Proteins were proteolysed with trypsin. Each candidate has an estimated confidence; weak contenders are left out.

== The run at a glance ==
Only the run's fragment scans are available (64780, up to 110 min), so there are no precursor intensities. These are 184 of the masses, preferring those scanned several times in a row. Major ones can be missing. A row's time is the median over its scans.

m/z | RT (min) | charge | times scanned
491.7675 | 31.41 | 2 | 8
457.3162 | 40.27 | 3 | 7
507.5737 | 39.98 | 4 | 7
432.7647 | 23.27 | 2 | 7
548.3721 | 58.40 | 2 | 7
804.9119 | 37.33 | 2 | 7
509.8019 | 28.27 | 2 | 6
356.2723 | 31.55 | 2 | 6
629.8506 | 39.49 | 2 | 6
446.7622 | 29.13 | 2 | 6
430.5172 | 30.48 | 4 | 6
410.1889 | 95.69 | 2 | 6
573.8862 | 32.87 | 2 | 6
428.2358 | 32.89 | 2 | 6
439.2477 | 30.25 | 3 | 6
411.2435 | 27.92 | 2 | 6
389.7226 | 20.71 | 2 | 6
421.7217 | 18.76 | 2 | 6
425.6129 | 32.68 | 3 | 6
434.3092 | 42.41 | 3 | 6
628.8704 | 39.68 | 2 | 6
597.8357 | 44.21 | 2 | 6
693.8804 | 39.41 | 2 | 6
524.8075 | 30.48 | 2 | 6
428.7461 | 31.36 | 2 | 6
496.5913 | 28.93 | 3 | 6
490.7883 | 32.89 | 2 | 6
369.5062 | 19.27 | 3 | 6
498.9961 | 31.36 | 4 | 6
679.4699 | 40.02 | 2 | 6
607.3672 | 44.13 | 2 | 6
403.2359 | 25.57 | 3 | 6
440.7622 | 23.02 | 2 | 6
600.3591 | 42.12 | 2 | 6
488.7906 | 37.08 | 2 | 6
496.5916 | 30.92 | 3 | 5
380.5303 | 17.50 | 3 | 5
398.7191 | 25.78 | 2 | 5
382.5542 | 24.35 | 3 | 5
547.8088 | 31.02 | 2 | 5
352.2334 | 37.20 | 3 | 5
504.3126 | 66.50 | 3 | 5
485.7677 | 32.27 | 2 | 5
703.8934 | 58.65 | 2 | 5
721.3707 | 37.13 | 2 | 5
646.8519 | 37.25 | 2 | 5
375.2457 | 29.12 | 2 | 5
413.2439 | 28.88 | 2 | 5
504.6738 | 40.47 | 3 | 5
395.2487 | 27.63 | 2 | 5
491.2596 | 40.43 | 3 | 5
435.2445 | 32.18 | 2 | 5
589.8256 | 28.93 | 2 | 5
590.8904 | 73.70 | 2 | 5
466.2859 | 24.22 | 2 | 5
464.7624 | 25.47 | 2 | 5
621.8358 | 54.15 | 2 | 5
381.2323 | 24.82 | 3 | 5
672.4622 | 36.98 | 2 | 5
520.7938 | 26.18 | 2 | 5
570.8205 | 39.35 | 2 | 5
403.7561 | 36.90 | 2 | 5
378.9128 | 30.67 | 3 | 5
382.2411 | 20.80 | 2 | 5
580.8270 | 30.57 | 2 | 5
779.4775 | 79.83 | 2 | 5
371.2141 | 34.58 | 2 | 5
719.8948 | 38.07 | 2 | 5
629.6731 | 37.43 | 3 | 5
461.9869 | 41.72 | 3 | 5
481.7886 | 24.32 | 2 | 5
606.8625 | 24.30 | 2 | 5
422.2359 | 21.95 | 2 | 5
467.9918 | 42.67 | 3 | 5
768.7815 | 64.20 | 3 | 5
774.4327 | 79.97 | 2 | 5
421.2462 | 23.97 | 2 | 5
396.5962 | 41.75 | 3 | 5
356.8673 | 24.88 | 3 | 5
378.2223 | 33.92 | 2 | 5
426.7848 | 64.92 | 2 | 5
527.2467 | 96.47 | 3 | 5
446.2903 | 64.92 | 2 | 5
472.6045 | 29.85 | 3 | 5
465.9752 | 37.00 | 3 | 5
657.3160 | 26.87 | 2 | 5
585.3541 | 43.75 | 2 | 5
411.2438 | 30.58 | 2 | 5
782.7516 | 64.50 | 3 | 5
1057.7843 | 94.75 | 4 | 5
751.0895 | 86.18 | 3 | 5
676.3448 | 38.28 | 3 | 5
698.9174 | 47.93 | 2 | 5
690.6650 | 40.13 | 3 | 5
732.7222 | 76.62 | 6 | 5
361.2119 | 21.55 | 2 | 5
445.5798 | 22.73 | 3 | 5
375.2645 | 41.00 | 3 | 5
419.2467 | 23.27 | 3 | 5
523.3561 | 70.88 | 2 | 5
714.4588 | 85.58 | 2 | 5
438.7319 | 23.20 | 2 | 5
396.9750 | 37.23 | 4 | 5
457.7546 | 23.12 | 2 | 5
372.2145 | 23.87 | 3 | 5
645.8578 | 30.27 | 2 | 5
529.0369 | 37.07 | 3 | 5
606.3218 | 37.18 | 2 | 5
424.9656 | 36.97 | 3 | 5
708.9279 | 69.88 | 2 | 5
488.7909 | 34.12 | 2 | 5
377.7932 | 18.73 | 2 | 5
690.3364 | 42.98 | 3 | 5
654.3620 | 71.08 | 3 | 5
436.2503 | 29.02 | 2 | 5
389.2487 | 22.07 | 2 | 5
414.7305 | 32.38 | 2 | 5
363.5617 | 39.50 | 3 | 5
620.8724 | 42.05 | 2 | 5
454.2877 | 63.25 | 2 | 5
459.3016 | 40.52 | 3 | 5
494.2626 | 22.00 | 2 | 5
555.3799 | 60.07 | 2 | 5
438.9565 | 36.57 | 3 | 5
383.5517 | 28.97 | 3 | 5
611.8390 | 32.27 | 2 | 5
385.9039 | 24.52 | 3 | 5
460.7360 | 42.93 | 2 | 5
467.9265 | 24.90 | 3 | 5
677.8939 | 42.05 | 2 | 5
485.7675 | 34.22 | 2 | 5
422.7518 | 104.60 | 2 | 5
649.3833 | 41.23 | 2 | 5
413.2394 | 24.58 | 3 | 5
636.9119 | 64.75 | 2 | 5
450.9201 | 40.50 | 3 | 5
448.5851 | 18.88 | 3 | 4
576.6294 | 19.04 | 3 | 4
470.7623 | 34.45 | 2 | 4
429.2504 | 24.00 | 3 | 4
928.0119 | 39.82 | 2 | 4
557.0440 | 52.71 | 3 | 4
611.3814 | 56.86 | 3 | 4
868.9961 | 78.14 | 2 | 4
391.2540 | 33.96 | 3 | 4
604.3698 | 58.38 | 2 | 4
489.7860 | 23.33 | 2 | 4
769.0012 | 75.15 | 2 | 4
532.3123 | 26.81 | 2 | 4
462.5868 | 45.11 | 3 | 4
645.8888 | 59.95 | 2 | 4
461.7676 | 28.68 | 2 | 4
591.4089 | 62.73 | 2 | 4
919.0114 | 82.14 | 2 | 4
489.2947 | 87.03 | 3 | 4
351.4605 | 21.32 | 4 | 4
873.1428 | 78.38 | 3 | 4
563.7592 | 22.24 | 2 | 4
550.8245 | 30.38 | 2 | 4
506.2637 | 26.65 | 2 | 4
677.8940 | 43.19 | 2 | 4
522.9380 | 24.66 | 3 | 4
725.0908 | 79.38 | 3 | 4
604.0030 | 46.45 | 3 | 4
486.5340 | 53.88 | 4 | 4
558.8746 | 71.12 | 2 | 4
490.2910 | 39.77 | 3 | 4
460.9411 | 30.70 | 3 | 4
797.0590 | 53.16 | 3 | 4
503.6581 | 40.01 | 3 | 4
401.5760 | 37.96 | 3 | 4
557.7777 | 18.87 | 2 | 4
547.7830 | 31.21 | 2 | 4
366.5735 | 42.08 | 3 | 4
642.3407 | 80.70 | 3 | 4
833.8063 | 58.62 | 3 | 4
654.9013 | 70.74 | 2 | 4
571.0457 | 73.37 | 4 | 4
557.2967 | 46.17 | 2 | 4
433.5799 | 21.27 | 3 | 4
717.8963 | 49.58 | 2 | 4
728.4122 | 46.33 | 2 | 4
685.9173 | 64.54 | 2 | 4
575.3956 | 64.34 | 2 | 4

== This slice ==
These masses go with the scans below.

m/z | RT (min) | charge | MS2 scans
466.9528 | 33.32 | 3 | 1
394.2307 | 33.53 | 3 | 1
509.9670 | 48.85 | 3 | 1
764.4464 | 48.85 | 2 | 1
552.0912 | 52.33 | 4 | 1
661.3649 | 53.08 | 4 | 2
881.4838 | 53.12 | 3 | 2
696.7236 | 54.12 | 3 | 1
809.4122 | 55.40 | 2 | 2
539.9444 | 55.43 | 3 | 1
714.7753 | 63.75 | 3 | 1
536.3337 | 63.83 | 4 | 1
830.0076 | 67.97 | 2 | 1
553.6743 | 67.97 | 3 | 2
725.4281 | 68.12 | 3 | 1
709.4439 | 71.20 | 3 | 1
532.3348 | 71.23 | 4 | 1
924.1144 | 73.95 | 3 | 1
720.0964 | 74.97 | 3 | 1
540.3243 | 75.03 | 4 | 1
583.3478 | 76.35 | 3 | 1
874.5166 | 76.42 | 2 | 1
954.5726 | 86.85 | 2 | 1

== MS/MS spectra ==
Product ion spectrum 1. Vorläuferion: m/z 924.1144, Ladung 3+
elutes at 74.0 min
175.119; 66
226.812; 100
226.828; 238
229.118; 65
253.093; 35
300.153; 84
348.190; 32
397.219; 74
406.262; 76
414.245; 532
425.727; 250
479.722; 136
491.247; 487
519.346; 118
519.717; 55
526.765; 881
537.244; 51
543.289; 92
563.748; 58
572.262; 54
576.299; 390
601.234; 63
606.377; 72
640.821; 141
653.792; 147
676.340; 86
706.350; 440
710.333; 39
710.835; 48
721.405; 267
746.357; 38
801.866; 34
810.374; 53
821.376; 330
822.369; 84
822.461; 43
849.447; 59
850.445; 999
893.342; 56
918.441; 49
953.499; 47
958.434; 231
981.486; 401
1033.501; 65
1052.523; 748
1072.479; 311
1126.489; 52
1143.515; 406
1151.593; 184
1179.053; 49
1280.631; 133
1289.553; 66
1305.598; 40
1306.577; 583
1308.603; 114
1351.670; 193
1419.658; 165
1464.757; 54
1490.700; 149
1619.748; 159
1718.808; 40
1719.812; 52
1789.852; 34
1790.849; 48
Candidate sequences:
1) [TMTpro]-TLSDEMAVEAIYANHDYEPAAR (99%)
Peak annotations:
b5 850.445
b7 1052.523
y11 1306.577
y4 414.245
y6 706.350
y10 1143.515
b6 981.486
y7 821.376
y9 1072.479
b4 721.405
y8 958.434
b10 1351.670
b8 1151.593
y12 1419.658
y14 1619.748
y13 1490.700
y11++ 653.792
y8++ 479.722
b9 1280.631
b2 519.346
y5 543.289
int AVE 300.153
b1 406.262
y4-NH3 397.219
b3 606.377
y1 175.119
y11-NH3 1289.553
int VE 229.118
y10-NH3++ 563.748
y10++ 572.262
b11 1464.757
y14++ 810.374
y20++ 1126.489
y15 isotope 1719.812
b18++ 1179.053
parent-NH3+++ 918.441
y12++ isotope 710.835
y16 isotope 1790.849
y15 1718.808
y12++ 710.333
int HD 253.093
y14-NH3++ 801.866
y16 1789.852
int AIY 348.190

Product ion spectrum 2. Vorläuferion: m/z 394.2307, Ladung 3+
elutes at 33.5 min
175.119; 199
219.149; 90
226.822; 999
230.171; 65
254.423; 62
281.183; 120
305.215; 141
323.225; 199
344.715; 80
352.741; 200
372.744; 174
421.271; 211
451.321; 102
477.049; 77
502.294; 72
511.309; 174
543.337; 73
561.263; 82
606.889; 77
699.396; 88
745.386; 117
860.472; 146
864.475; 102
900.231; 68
Candidate sequences: not identified

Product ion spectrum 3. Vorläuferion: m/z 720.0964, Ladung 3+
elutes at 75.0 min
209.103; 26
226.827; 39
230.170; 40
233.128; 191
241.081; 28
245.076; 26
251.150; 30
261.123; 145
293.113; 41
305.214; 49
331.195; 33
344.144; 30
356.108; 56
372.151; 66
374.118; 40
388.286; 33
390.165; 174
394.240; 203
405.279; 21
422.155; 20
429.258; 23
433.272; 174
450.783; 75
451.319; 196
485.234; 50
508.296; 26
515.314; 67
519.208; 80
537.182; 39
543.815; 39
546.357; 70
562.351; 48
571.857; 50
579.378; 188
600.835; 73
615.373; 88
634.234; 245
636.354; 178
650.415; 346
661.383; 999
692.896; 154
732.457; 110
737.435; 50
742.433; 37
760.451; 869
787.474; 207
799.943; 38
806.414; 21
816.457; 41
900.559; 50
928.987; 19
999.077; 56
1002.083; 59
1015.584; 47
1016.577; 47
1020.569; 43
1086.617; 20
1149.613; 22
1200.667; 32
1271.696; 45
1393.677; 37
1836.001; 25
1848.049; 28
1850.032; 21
Candidate sequences:
1) [TMTpro]-K[TMTpro]YEISLMAYK[TMTpro] (90%)
Peak annotations:
y1 451.319
b5++ 615.373
b3++ 515.314
b4++ 571.857
b7++ 737.435
intact tag 305.214
y6 1016.577
y4 816.457
Probably co-isolated: [TMTpro]-QLDVPYEEDVIANADIHAQK[TMTpro] [z=4] - b2 546.357, y2 579.378, y3 650.415, b3 661.383, b4 760.451, y4 787.474, y5 900.559, y6 1015.584, b6 1020.569, y7 1086.617, b7 1149.613, y8 1200.667, y9 1271.696, b9 1393.677

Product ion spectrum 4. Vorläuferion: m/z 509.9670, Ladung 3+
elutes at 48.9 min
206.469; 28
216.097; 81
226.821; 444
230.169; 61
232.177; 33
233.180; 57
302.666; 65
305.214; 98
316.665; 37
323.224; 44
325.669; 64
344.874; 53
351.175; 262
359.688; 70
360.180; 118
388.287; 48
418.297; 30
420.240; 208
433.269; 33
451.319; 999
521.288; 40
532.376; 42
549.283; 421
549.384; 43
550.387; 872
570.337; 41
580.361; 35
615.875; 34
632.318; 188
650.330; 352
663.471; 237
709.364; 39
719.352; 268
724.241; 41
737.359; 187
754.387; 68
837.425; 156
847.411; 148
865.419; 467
Candidate sequences:
1) [TMTpro]-DQ[Deamidated]TSQIVK[TMTpro] (99%)
Peak annotations:
y1 451.319
y2 550.387
b5 865.419
b2 549.283
b3 650.330
b4-H2O 719.352
y3 663.471
b1 420.240
b3-H2O 632.318
b4 737.359
a5 837.425
b5-H2O 847.411
intact tag 305.214
int SQ 216.097
y2-H2O 532.376
a2 521.288
a4 709.364

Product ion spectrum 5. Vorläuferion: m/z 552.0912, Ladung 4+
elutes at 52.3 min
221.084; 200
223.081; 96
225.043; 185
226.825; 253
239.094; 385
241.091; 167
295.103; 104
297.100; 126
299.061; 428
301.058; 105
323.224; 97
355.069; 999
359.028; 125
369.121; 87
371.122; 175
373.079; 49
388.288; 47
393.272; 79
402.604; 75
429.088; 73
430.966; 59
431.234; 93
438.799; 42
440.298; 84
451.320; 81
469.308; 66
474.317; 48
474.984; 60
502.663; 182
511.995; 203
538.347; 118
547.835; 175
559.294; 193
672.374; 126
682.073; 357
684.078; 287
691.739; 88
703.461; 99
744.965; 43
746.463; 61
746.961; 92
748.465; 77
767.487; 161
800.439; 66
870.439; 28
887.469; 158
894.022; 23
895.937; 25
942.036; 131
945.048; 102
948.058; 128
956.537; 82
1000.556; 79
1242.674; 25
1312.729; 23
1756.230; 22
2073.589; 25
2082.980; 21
Candidate sequences:
1) [TMTpro]-RK[TMTpro]AQLLSQIQQQR (99%)
Peak annotations:
b8+++ 511.995
y4 559.294
parent-NH3++++ 547.835
b8++ 767.487
y7 887.469
y5 672.374
b4-NH3++ 538.347
b7++ 703.461
y3 431.234
b6+++ 440.298
y8 1000.556
b5+++ 402.604
y6 800.439
b7+++ 469.308
b3-NH3++ 474.317
b2-NH3++ 438.799
y7-NH3 870.439
y11 1312.729

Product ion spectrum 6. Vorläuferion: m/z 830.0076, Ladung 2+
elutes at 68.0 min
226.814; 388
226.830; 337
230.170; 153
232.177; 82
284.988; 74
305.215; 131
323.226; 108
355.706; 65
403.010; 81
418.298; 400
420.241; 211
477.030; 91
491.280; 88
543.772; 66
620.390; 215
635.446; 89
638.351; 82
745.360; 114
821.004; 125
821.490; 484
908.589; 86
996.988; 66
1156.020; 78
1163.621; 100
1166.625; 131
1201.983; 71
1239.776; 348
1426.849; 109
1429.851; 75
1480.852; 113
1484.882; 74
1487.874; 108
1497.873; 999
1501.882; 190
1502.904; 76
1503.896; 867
Candidate sequences:
1) [TMTpro]-DAFLTSLK[TMTpro]R (95%)
Peak annotations:
parent-NH3++ 821.490
y8 1239.776
y8++ 620.390
b1 420.241
intact tag 305.215
parent-H2O++ 821.004
b2 491.280
y5 908.589
b3 638.351
b8 1484.882

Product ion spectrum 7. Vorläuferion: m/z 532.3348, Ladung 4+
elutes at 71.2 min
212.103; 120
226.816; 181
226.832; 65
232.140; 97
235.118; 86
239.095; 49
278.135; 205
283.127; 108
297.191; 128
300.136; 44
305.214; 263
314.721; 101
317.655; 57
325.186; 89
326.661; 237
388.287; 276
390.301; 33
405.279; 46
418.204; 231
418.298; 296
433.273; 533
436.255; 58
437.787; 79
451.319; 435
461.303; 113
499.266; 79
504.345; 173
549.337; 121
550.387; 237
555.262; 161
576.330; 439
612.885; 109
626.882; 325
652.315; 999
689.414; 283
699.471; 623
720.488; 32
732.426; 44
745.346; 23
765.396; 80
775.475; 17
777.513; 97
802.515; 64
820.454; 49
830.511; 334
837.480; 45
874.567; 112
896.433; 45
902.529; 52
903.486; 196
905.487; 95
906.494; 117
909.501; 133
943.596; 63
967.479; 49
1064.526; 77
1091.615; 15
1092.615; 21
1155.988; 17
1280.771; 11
Candidate sequences:
1) [TMTpro]-GVDIMK[TMTpro]PGGLVK[TMTpro] (99%)
Peak annotations:
b3 576.330
y1 451.319
b6++ 626.882
b4 689.414
intact tag 305.214
y2 550.387
int PGG 212.103
b2 461.303
y6 874.567
y5 777.513
int PGGL 325.186
y6++ 437.787
b5 820.454
b9++ 732.426
y4 720.488
Probably co-isolated: [TMTpro]-LLPAMLPHGEGR [z=3] - y2 232.140, y4 418.204, y5 555.262, y6 652.315, b4 699.471, y7 765.396, b5 830.511, y8 896.433, b6 943.596, y9 967.479, y10 1064.526

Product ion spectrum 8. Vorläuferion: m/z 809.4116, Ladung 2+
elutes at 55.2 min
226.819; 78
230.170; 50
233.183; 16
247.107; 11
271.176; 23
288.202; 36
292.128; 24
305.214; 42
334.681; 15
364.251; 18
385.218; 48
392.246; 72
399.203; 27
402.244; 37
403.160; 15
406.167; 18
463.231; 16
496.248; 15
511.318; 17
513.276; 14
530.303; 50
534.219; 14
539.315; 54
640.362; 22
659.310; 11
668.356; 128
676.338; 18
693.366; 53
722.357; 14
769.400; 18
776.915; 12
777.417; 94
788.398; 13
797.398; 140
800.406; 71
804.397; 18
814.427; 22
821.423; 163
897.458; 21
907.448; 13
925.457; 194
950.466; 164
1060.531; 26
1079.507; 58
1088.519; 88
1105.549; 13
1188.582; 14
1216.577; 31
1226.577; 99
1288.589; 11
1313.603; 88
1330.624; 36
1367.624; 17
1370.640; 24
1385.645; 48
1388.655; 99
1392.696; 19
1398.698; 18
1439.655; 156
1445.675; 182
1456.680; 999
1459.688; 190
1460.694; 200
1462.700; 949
Candidate sequences:
1) [TMTpro]-SFEEQYQNLR (99%)
Peak annotations:
b5 925.457
y7 950.466
y6 821.423
b4 797.398
b3 668.356
y9 1226.577
b6 1088.519
b8-NH3 1313.603
b1 392.246
parent-H2O++ 800.406
y8 1079.507
b2 539.315
y5 693.366
y4 530.303
y3-NH3 385.218
intact tag 305.214
y3 402.244
b8 1330.624
y2 288.202
b7 1216.577
a6 1060.531
y2-NH3 271.176
a3 640.362
a5 897.458
y6-NH3 804.397
a1 364.251
a4 769.400
y5-NH3 676.338
a2 511.318
int FEEQ 534.219
a7 1188.582
y4-NH3 513.276
b5-H2O 907.448

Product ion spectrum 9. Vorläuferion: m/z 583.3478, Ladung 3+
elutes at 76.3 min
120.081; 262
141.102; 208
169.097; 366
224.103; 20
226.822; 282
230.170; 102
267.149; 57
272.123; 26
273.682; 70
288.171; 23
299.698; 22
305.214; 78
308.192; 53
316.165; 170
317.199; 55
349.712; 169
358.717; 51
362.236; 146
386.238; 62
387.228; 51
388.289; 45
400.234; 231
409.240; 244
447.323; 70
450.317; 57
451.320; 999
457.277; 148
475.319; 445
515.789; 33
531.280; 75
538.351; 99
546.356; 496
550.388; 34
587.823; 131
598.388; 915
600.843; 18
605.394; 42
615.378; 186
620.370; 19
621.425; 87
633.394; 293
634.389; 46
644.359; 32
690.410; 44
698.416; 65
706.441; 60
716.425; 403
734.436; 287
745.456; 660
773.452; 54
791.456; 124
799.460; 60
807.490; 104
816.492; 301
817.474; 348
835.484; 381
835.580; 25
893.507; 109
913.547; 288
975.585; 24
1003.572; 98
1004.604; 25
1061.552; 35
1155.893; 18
Candidate sequences:
1) [TMTpro]-GIASTTPAFFK[TMTpro] (99%)
Peak annotations:
y1 451.320
y2 598.388
y3 745.456
b3 546.356
b2 475.319
b5-H2O 716.425
b6 835.484
int PA 169.097
b6-H2O 817.474
y4 816.492
b4 633.394
y5 913.547
b5 734.436
imm F 120.081
y4-NH3++ 400.234
int PA-CO 141.102
b4-H2O 615.378
int PAF 316.165
y5++ 457.277
b1 362.236
a6 807.490
b8 1003.572
intact tag 305.214
a2 447.323
y4-NH3 799.460
a5 706.441
a4 605.394
y2++ 299.698

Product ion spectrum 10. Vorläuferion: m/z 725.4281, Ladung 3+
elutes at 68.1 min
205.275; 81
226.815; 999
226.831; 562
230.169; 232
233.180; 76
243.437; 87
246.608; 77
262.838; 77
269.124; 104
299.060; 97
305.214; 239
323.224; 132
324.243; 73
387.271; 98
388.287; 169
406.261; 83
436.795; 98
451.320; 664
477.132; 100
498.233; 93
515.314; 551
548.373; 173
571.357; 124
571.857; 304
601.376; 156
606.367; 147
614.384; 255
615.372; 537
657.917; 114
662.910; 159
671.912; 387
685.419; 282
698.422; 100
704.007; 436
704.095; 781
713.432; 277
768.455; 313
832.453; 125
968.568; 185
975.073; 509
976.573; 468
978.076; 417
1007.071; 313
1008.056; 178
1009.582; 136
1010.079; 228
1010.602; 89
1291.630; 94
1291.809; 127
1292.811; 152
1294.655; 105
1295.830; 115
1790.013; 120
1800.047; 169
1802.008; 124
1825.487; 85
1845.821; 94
Against scan 3, this peptide measures about 16.00 Da heavier. Shared peaks include that scan's b3++, b4++, b5++ and y1. Shifted by that mass: scan 3's y4 to 832.453.
Candidate sequences:
1) [TMTpro]-K[TMTpro]YEISLM[Oxidation]AYK[TMTpro] (99%)
Peak annotations:
parent-CH4SO+++ 704.095
y1 451.320
b3++ 515.314
b5++ 615.372
b6++ 671.912
y4-CH4SO 768.455
b4++ 571.857
y3 685.419
y2 614.384
intact tag 305.214
y6-CH4SO 968.568
b6-H2O++ 662.910
b5-H2O++ 606.367
y4 832.453

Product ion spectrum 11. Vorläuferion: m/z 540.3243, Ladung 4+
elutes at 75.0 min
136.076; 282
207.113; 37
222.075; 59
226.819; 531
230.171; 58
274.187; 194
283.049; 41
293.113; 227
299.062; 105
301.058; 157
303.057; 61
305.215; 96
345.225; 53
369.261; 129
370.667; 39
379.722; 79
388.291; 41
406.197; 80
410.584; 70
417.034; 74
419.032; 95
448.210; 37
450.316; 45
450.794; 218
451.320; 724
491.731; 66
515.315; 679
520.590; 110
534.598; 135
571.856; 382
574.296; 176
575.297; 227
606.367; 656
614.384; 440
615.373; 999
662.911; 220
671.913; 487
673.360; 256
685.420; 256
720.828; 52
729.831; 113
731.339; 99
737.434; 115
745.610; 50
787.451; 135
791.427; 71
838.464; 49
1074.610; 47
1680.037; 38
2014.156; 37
The same neutral mass as scan 3, at another charge and at about the same time. The peaks in common include scan 3's b3++, b4++, b5++, b7++ and y1.
Candidate sequences:
1) [TMTpro]-K[TMTpro]YEISLMAYK[TMTpro] (99%)
Peak annotations:
b5++ 615.373
y1 451.320
b3++ 515.315
b5-H2O++ 606.367
b6++ 671.913
y2 614.384
b4++ 571.856
imm Y 136.076
y3 685.420
int YE 293.113
b6-H2O++ 662.911
b2++ 450.794
b1++ 369.261
b7++ 737.434
intact tag 305.215
int YEI 406.197

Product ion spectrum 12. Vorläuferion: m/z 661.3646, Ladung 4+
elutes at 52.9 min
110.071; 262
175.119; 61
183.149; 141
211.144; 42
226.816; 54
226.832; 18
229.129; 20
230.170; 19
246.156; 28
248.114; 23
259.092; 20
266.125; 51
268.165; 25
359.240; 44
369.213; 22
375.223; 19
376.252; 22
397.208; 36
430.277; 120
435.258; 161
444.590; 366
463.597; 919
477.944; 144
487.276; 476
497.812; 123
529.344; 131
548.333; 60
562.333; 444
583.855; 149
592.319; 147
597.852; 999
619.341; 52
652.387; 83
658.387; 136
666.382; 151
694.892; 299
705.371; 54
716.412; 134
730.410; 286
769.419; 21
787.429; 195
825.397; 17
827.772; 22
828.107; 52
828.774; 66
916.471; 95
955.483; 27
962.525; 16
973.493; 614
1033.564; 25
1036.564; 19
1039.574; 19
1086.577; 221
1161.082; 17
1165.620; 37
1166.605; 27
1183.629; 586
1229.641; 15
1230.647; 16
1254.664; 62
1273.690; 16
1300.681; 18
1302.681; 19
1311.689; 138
Candidate sequences:
1) [TMTpro]-AGK[TMTpro]EEAHGAPLGEEEVALAR (99%)
Peak annotations:
b6++ 597.852
b8+++ 463.597
y9 973.493
y11 1183.629
b9+++ 487.276
b5++ 562.333
b7+++ 444.590
b8++ 694.892
b9++ 730.410
imm H 110.071
y10 1086.577
y7 787.429
b7++ 666.382
y11++ 592.319
int PL-CO 183.149
y13 1311.689
y6 658.387
y5 529.344
b4++ 497.812
y4 430.277
y8 916.471
y12 1254.664
y1 175.119
b15+++ 705.371
b13+++ 619.341
int AHG 266.125
y3 359.240
int PL 211.144
y11-H2O 1165.620
int PLGE 397.208
y2 246.156
y11-NH3 1166.605
y9-H2O 955.483
int PLG 268.165
b1 376.252
y7-H2O 769.419
y2-NH3 229.129
int EE 259.092

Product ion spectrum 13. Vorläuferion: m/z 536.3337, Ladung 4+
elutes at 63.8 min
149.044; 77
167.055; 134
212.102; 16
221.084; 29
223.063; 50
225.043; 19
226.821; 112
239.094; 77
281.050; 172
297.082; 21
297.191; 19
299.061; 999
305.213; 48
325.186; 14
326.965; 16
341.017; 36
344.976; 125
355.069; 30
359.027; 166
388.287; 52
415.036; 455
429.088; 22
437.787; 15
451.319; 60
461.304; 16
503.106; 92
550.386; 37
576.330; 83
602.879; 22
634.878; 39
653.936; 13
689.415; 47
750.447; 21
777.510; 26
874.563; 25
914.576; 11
Against scan 7, this peptide measures about 16.00 Da heavier. Shared peaks include scan 7's b2, b3, b4, y1, y2, y5, y6 and y6++. Moved by the same mass, divided by the ion's charge: that scan's b6++ to 634.878.
Candidate sequences:
1) [TMTpro]-GVDIM[Oxidation]K[TMTpro]PGGLVK[TMTpro] (90%)
Peak annotations:
b3 576.330
y1 451.319
intact tag 305.213
b4 689.415
b6++ 634.878
y2 550.386
y5 777.510
y6 874.563
b2 461.304
y6++ 437.787
y7++ 653.936

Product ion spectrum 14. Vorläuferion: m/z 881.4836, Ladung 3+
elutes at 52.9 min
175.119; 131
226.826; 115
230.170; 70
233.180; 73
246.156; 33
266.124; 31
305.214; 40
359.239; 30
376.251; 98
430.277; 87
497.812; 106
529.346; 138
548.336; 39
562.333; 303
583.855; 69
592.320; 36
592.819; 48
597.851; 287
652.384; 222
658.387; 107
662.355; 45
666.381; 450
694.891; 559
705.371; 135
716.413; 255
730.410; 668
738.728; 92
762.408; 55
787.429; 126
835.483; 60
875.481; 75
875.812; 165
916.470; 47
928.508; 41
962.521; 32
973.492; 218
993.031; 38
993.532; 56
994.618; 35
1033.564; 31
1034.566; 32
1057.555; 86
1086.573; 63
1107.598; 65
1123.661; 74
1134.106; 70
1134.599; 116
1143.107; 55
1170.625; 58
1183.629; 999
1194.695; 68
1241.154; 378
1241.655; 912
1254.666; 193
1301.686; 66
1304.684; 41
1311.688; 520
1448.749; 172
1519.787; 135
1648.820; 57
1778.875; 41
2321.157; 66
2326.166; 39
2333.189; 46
The same neutral mass as scan 12, at another charge and at about the same time. Shared peaks include that scan's y7, y8, y9, y10, y11, y11++, y12 and y13.
Candidate sequences:
1) [TMTpro]-AGK[TMTpro]EEAHGAPLGEEEVALAR (99%)
Peak annotations:
y11 1183.629
b9++ 730.410
b8++ 694.891
y13 1311.688
b7++ 666.381
b5++ 562.333
b6++ 597.851
y9 973.492
y12 1254.666
y14 1448.749
parent-NH3+++ 875.812
y5 529.346
y15 1519.787
y1 175.119
y7 787.429
y19++ isotope 1134.599
y6 658.387
b4++ 497.812
b1 376.251
y4 430.277
b15++ 1057.555
parent-H2O+++ 875.481
b5 1123.661
y19++ 1134.106
b6 1194.695
y10 1086.573
b11++ 835.483
y16 1648.820
b14++ isotope 993.532
y11++ isotope 592.819
y8 916.470
b13++ 928.508
intact tag 305.214
b14++ 993.031
y11++ 592.320
b4 994.618
y2 246.156
int AHG 266.124
y3 359.239

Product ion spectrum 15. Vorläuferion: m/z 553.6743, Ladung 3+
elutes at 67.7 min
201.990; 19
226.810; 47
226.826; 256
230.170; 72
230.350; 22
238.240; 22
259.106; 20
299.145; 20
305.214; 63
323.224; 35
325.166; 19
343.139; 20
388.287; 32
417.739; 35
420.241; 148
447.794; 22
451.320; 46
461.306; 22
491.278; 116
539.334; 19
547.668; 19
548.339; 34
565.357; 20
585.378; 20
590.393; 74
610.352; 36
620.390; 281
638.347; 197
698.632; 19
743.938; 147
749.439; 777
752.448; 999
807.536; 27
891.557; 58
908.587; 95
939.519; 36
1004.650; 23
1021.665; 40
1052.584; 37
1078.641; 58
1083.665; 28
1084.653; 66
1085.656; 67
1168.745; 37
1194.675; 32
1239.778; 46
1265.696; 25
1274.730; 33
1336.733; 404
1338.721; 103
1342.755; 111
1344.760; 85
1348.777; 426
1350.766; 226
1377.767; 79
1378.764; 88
The same neutral mass as scan 6, at another charge and at about the same time. Shared peaks include that scan's b1, b2, b3, y5, y8 and y8++.
Candidate sequences:
1) [TMTpro]-DAFLTSLK[TMTpro]R (99%)
Peak annotations:
y8++ 620.390
b3 638.347
b1 420.241
b2 491.278
y5 908.587
y2-NH3 590.393
intact tag 305.214
y5-NH3 891.557
y8 1239.778
y6 1021.665
b7 1052.584
y7 1168.745
b6 939.519
a3 610.352
y4 807.536
y6-NH3 1004.650
parent-H2O+++ 547.668

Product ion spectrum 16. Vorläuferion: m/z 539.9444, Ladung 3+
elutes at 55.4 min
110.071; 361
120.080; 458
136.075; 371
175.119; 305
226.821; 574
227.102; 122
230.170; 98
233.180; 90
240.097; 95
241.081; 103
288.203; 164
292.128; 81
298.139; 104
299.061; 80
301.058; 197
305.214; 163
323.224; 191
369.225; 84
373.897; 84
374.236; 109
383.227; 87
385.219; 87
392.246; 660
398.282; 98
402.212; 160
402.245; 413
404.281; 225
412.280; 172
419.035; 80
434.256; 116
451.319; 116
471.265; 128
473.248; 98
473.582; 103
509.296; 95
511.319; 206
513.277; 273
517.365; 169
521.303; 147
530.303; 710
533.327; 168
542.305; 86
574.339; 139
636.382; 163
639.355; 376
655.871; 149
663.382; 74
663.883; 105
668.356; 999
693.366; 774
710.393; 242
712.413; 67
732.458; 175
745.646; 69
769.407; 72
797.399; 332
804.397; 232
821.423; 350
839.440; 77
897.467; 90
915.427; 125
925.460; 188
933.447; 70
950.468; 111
Same neutral mass as scan 8, in a different charge state and at about the same time. Shared peaks include scan 8's b4, b5, y2, y3, y4, y5, y6 and y7.
Candidate sequences:
1) [TMTpro]-SFEEQYQNLR (99%)
Peak annotations:
b3 668.356
y5 693.366
y4 530.303
b1 392.246
imm F 120.080
y3 402.245
imm Y 136.075
y6 821.423
b4 797.399
y1 175.119
y4-NH3 513.277
y6-NH3 804.397
a2 511.319
b5 925.460
y2 288.203
intact tag 305.214
b2-H2O 521.303
y7 950.468
a5 897.467
y3-NH3 385.219
int QY 292.128
a4 769.407
y7-NH3 933.447

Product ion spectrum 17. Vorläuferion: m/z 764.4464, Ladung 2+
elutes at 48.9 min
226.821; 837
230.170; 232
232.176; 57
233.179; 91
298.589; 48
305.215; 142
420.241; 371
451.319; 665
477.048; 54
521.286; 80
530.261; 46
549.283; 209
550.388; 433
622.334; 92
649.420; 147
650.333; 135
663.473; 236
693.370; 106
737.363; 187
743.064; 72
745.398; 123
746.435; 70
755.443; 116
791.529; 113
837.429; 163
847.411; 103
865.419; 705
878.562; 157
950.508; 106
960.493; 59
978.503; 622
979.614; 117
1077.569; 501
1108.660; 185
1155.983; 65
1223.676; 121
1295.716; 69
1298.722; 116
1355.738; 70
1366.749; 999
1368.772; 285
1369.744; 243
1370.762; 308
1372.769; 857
Same neutral mass as scan 4, at another charge and at about the same time. Shared peaks include that scan's b1, b2, b3, b4, b5, y1, y2 and y3.
Candidate sequences:
1) [TMTpro]-DQ[Deamidated]TSQIVK[TMTpro] (99%)
Peak annotations:
b5 865.419
y1 451.319
b6 978.503
b7 1077.569
y2 550.388
b1 420.241
y3 663.473
b2 549.283
b4 737.363
y7 1108.660
a5 837.429
y5 878.562
intact tag 305.215
b3 650.333
y6 979.614
parent-H2O++ 755.443
y4 791.529
a6 950.508
b5-H2O 847.411
a3 622.334
a2 521.286
b6-H2O 960.493

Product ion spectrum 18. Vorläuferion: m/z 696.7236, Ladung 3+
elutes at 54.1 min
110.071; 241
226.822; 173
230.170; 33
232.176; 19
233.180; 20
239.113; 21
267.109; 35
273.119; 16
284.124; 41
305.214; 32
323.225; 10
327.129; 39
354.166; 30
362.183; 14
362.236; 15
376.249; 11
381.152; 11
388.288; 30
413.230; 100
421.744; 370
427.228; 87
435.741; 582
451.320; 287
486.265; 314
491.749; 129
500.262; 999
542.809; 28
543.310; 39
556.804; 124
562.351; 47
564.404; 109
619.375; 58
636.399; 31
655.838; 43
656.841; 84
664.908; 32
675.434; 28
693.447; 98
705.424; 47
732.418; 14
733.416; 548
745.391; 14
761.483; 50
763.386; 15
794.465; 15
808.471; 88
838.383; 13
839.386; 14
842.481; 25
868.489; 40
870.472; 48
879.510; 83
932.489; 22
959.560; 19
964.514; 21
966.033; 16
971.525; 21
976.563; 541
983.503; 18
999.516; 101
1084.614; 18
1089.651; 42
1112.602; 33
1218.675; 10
Candidate sequences:
1) [TMTpro]-GVTGNHEIPADELK[TMTpro] (99%)
Peak annotations:
b7++ 500.262
b6++ 435.741
b5 733.416
y6 976.563
y1 451.320
imm H 110.071
b7-NH3++ 491.749
b8++ 556.804
y2 564.404
b7 999.516
y3 693.447
y4 808.471
b6-NH3++ 427.228
y5 879.510
b4 619.375
b6 870.472
a5 705.424
b3 562.351
y7 1089.651
int PAD 284.124
int HE 267.109
b8 1112.602
intact tag 305.214
y3-H2O 675.434
a6 842.481
a7 971.525
int HE-CO 239.113
a8 1084.614
int TGN 273.119
b1 362.236
int NHE 381.152

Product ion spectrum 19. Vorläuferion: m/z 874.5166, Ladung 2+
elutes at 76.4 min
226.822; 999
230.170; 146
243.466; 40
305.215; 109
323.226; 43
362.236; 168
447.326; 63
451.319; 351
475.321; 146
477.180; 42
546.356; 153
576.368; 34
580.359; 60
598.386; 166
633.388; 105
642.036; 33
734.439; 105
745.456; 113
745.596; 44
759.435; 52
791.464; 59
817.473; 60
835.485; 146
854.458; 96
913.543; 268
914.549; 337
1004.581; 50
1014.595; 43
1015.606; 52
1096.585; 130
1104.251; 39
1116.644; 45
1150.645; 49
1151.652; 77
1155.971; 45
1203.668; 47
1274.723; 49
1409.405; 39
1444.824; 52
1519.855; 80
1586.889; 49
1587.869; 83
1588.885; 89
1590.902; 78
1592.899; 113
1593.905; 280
Same neutral mass as scan 9, at another charge and at about the same time. Recurring here: scan 9's b3, b4, b5, b6, y1, y2, y3 and y5.
Candidate sequences:
1) [TMTpro]-GIASTTPAFFK[TMTpro] (99%)
Peak annotations:
y1 451.319
y5 913.543
b1 362.236
y2 598.386
b3 546.356
b6 835.485
b2 475.321
y3 745.456
intact tag 305.215
b4 633.388
b5 734.439
a2 447.326
b6-H2O 817.473
y6 isotope 1015.606
b9 1150.645
y6 1014.595

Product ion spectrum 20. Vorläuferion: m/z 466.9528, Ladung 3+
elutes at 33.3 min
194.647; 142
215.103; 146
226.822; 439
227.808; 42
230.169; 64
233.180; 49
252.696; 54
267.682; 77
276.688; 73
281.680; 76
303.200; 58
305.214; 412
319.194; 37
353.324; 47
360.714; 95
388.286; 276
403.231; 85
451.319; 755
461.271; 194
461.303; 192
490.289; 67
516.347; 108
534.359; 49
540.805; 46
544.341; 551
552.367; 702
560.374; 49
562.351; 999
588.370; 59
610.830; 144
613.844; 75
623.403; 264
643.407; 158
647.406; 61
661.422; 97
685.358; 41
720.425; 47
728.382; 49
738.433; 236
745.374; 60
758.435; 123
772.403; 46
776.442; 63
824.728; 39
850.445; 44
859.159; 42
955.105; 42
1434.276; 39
Candidate sequences:
1) EK[TMTpro]VDATK[TMTpro] (98%)
Peak annotations:
b2 562.351
y1 451.319
y2 552.367
b2-H2O 544.341
intact tag 305.214
y3 623.403
y4 738.433
b3-H2O 643.407
int VD 215.103
b4-H2O 758.435
b3 661.422
y4-H2O++ 360.714
y2-H2O++ 267.682
b2++ 281.680
y2++ 276.688
b4 776.442
int K[TMTpro]VD 647.406
y3-H2O++ 303.200
a2 534.359
y4-H2O 720.425

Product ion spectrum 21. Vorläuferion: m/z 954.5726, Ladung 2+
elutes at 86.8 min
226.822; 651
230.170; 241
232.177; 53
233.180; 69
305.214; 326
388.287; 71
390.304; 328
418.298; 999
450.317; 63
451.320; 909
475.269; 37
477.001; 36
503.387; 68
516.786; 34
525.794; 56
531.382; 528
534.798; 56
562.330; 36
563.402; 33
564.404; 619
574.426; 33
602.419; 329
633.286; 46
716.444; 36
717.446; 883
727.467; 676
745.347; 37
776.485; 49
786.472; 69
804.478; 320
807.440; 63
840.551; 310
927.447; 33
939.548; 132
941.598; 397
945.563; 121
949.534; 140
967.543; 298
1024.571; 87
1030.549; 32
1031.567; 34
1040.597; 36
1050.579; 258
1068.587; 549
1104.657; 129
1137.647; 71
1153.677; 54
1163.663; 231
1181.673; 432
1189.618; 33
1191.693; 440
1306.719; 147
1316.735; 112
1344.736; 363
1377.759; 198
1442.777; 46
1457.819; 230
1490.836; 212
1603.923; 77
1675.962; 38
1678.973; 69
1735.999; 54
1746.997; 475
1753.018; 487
Candidate sequences:
1) [TMTpro]-LLADSYTLYLK[TMTpro] (99%)
Peak annotations:
b1 418.298
y1 451.320
b4 717.446
y3 727.467
y2 564.404
b7 1068.587
b2 531.382
y7 1191.693
b8 1181.673
y5 941.598
b9 1344.736
b3 602.419
a1 390.304
intact tag 305.214
b5 804.478
y4 840.551
b6 967.543
b7-H2O 1050.579
b8-H2O 1163.663
b10 1457.819
y10 1490.836
y9 1377.759
y8 1306.719
b6-H2O 949.534
a6 939.548
y6 1104.657
parent-H2O++ 945.563
a9 1316.735
b5-H2O 786.472
a2 503.387
a8 1153.677
a5 776.485
a7 1040.597
a3 574.426

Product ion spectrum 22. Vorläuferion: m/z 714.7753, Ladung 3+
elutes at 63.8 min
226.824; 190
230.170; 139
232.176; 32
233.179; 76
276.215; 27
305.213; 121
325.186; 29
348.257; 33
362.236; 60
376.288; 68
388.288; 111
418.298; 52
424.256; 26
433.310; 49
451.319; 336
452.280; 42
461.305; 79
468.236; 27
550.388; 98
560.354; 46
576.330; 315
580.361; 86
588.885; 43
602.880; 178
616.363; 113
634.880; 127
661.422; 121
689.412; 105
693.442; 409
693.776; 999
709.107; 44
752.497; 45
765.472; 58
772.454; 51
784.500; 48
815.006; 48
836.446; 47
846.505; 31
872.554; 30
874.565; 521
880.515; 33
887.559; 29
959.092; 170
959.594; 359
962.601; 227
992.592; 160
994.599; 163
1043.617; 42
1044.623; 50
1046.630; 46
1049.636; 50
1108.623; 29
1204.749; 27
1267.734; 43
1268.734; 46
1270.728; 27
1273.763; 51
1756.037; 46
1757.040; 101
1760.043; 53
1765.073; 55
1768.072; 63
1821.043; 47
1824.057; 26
Same neutral mass as scan 13, at another charge and at about the same time. Shared peaks include scan 13's b2, b3, b4, b6++, y1, y2 and y6.
Candidate sequences:
1) [TMTpro]-GVDIM[Oxidation]K[TMTpro]PGGLVK[TMTpro] (99%)
Peak annotations:
parent-CH4SO+++ isotope 693.776
y6 874.565
parent-CH4SO+++ 693.442
y1 451.319
b3 576.330
b6++ 634.880
a4 661.422
intact tag 305.213
b4 689.412
y2 550.388
b2 461.305
b1 362.236
b5-CH4SO 772.454
a2 433.310
b5 836.446
parent-NH3+++ 709.107
b11++ 846.505
int PGGL 325.186
b6-CH4SO 1204.749
int PGGLV 424.256

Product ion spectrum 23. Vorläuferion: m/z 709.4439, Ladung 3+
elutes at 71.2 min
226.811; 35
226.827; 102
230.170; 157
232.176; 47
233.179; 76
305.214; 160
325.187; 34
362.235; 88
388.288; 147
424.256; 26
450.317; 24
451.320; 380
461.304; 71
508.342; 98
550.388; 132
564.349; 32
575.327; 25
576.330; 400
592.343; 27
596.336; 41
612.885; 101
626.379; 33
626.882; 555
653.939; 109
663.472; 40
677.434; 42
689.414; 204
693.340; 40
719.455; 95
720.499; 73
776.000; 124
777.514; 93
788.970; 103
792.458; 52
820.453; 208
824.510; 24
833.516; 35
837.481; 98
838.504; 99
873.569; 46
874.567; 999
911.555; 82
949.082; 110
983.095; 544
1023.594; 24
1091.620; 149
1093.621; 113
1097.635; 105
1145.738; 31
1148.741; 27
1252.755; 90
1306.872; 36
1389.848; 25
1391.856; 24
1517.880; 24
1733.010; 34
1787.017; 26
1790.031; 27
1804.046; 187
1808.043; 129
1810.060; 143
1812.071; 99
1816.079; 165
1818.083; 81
Same neutral mass as scan 7, in a different charge state and at about the same time. Recurring here: scan 7's b4, b5, b6++, y1, y2, y4, y5 and y6.
Candidate sequences:
1) [TMTpro]-GVDIMK[TMTpro]PGGLVK[TMTpro] (99%)
Peak annotations:
y6 874.567
b6++ 626.882
b3 576.330
y1 451.320
b5 820.453
b4 689.414
intact tag 305.214
y2 550.388
y9++ 776.000
y7++ 653.939
b10++ 788.970
b11++ 838.504
y8++ 719.455
y5 777.514
b6 1252.755
b1 362.235
y4 720.499
b2 461.304
a5 792.458
int IMK[TMTpro] 677.434
y3 663.472
y7 1306.872
y10++ 833.516
int PGGL 325.187
int MK[TMTpro] 564.349
int PGGLV 424.256
y10-H2O++ 824.510

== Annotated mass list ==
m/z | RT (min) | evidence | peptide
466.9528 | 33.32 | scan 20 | EK[TMTpro]VDATK[TMTpro]
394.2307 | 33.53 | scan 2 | unknown
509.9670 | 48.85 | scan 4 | [TMTpro]-DQ[Deamidated]TSQIVK[TMTpro]
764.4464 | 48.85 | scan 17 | [TMTpro]-DQ[Deamidated]TSQIVK[TMTpro]
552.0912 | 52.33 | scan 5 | [TMTpro]-RK[TMTpro]AQLLSQIQQQR
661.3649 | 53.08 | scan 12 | [TMTpro]-AGK[TMTpro]EEAHGAPLGEEEVALAR
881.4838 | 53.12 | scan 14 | [TMTpro]-AGK[TMTpro]EEAHGAPLGEEEVALAR
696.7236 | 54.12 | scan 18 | [TMTpro]-GVTGNHEIPADELK[TMTpro]
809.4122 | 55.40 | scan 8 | [TMTpro]-SFEEQYQNLR
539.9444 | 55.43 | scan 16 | [TMTpro]-SFEEQYQNLR
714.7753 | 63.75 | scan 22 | [TMTpro]-GVDIM[Oxidation]K[TMTpro]PGGLVK[TMTpro]
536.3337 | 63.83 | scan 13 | [TMTpro]-GVDIM[Oxidation]K[TMTpro]PGGLVK[TMTpro]
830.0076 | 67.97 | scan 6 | [TMTpro]-DAFLTSLK[TMTpro]R
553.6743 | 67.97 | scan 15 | [TMTpro]-DAFLTSLK[TMTpro]R
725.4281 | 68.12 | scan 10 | [TMTpro]-K[TMTpro]YEISLM[Oxidation]AYK[TMTpro]
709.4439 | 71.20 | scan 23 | [TMTpro]-GVDIMK[TMTpro]PGGLVK[TMTpro]
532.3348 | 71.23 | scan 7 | [TMTpro]-GVDIMK[TMTpro]PGGLVK[TMTpro]
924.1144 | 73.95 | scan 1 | [TMTpro]-TLSDEMAVEAIYANHDYEPAAR
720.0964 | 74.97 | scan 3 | [TMTpro]-K[TMTpro]YEISLMAYK[TMTpro]
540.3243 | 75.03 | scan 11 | [TMTpro]-K[TMTpro]YEISLMAYK[TMTpro]
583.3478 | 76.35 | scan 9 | [TMTpro]-GIASTTPAFFK[TMTpro]
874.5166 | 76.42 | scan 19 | [TMTpro]-GIASTTPAFFK[TMTpro]
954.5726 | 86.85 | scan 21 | [TMTpro]-LLADSYTLYLK[TMTpro]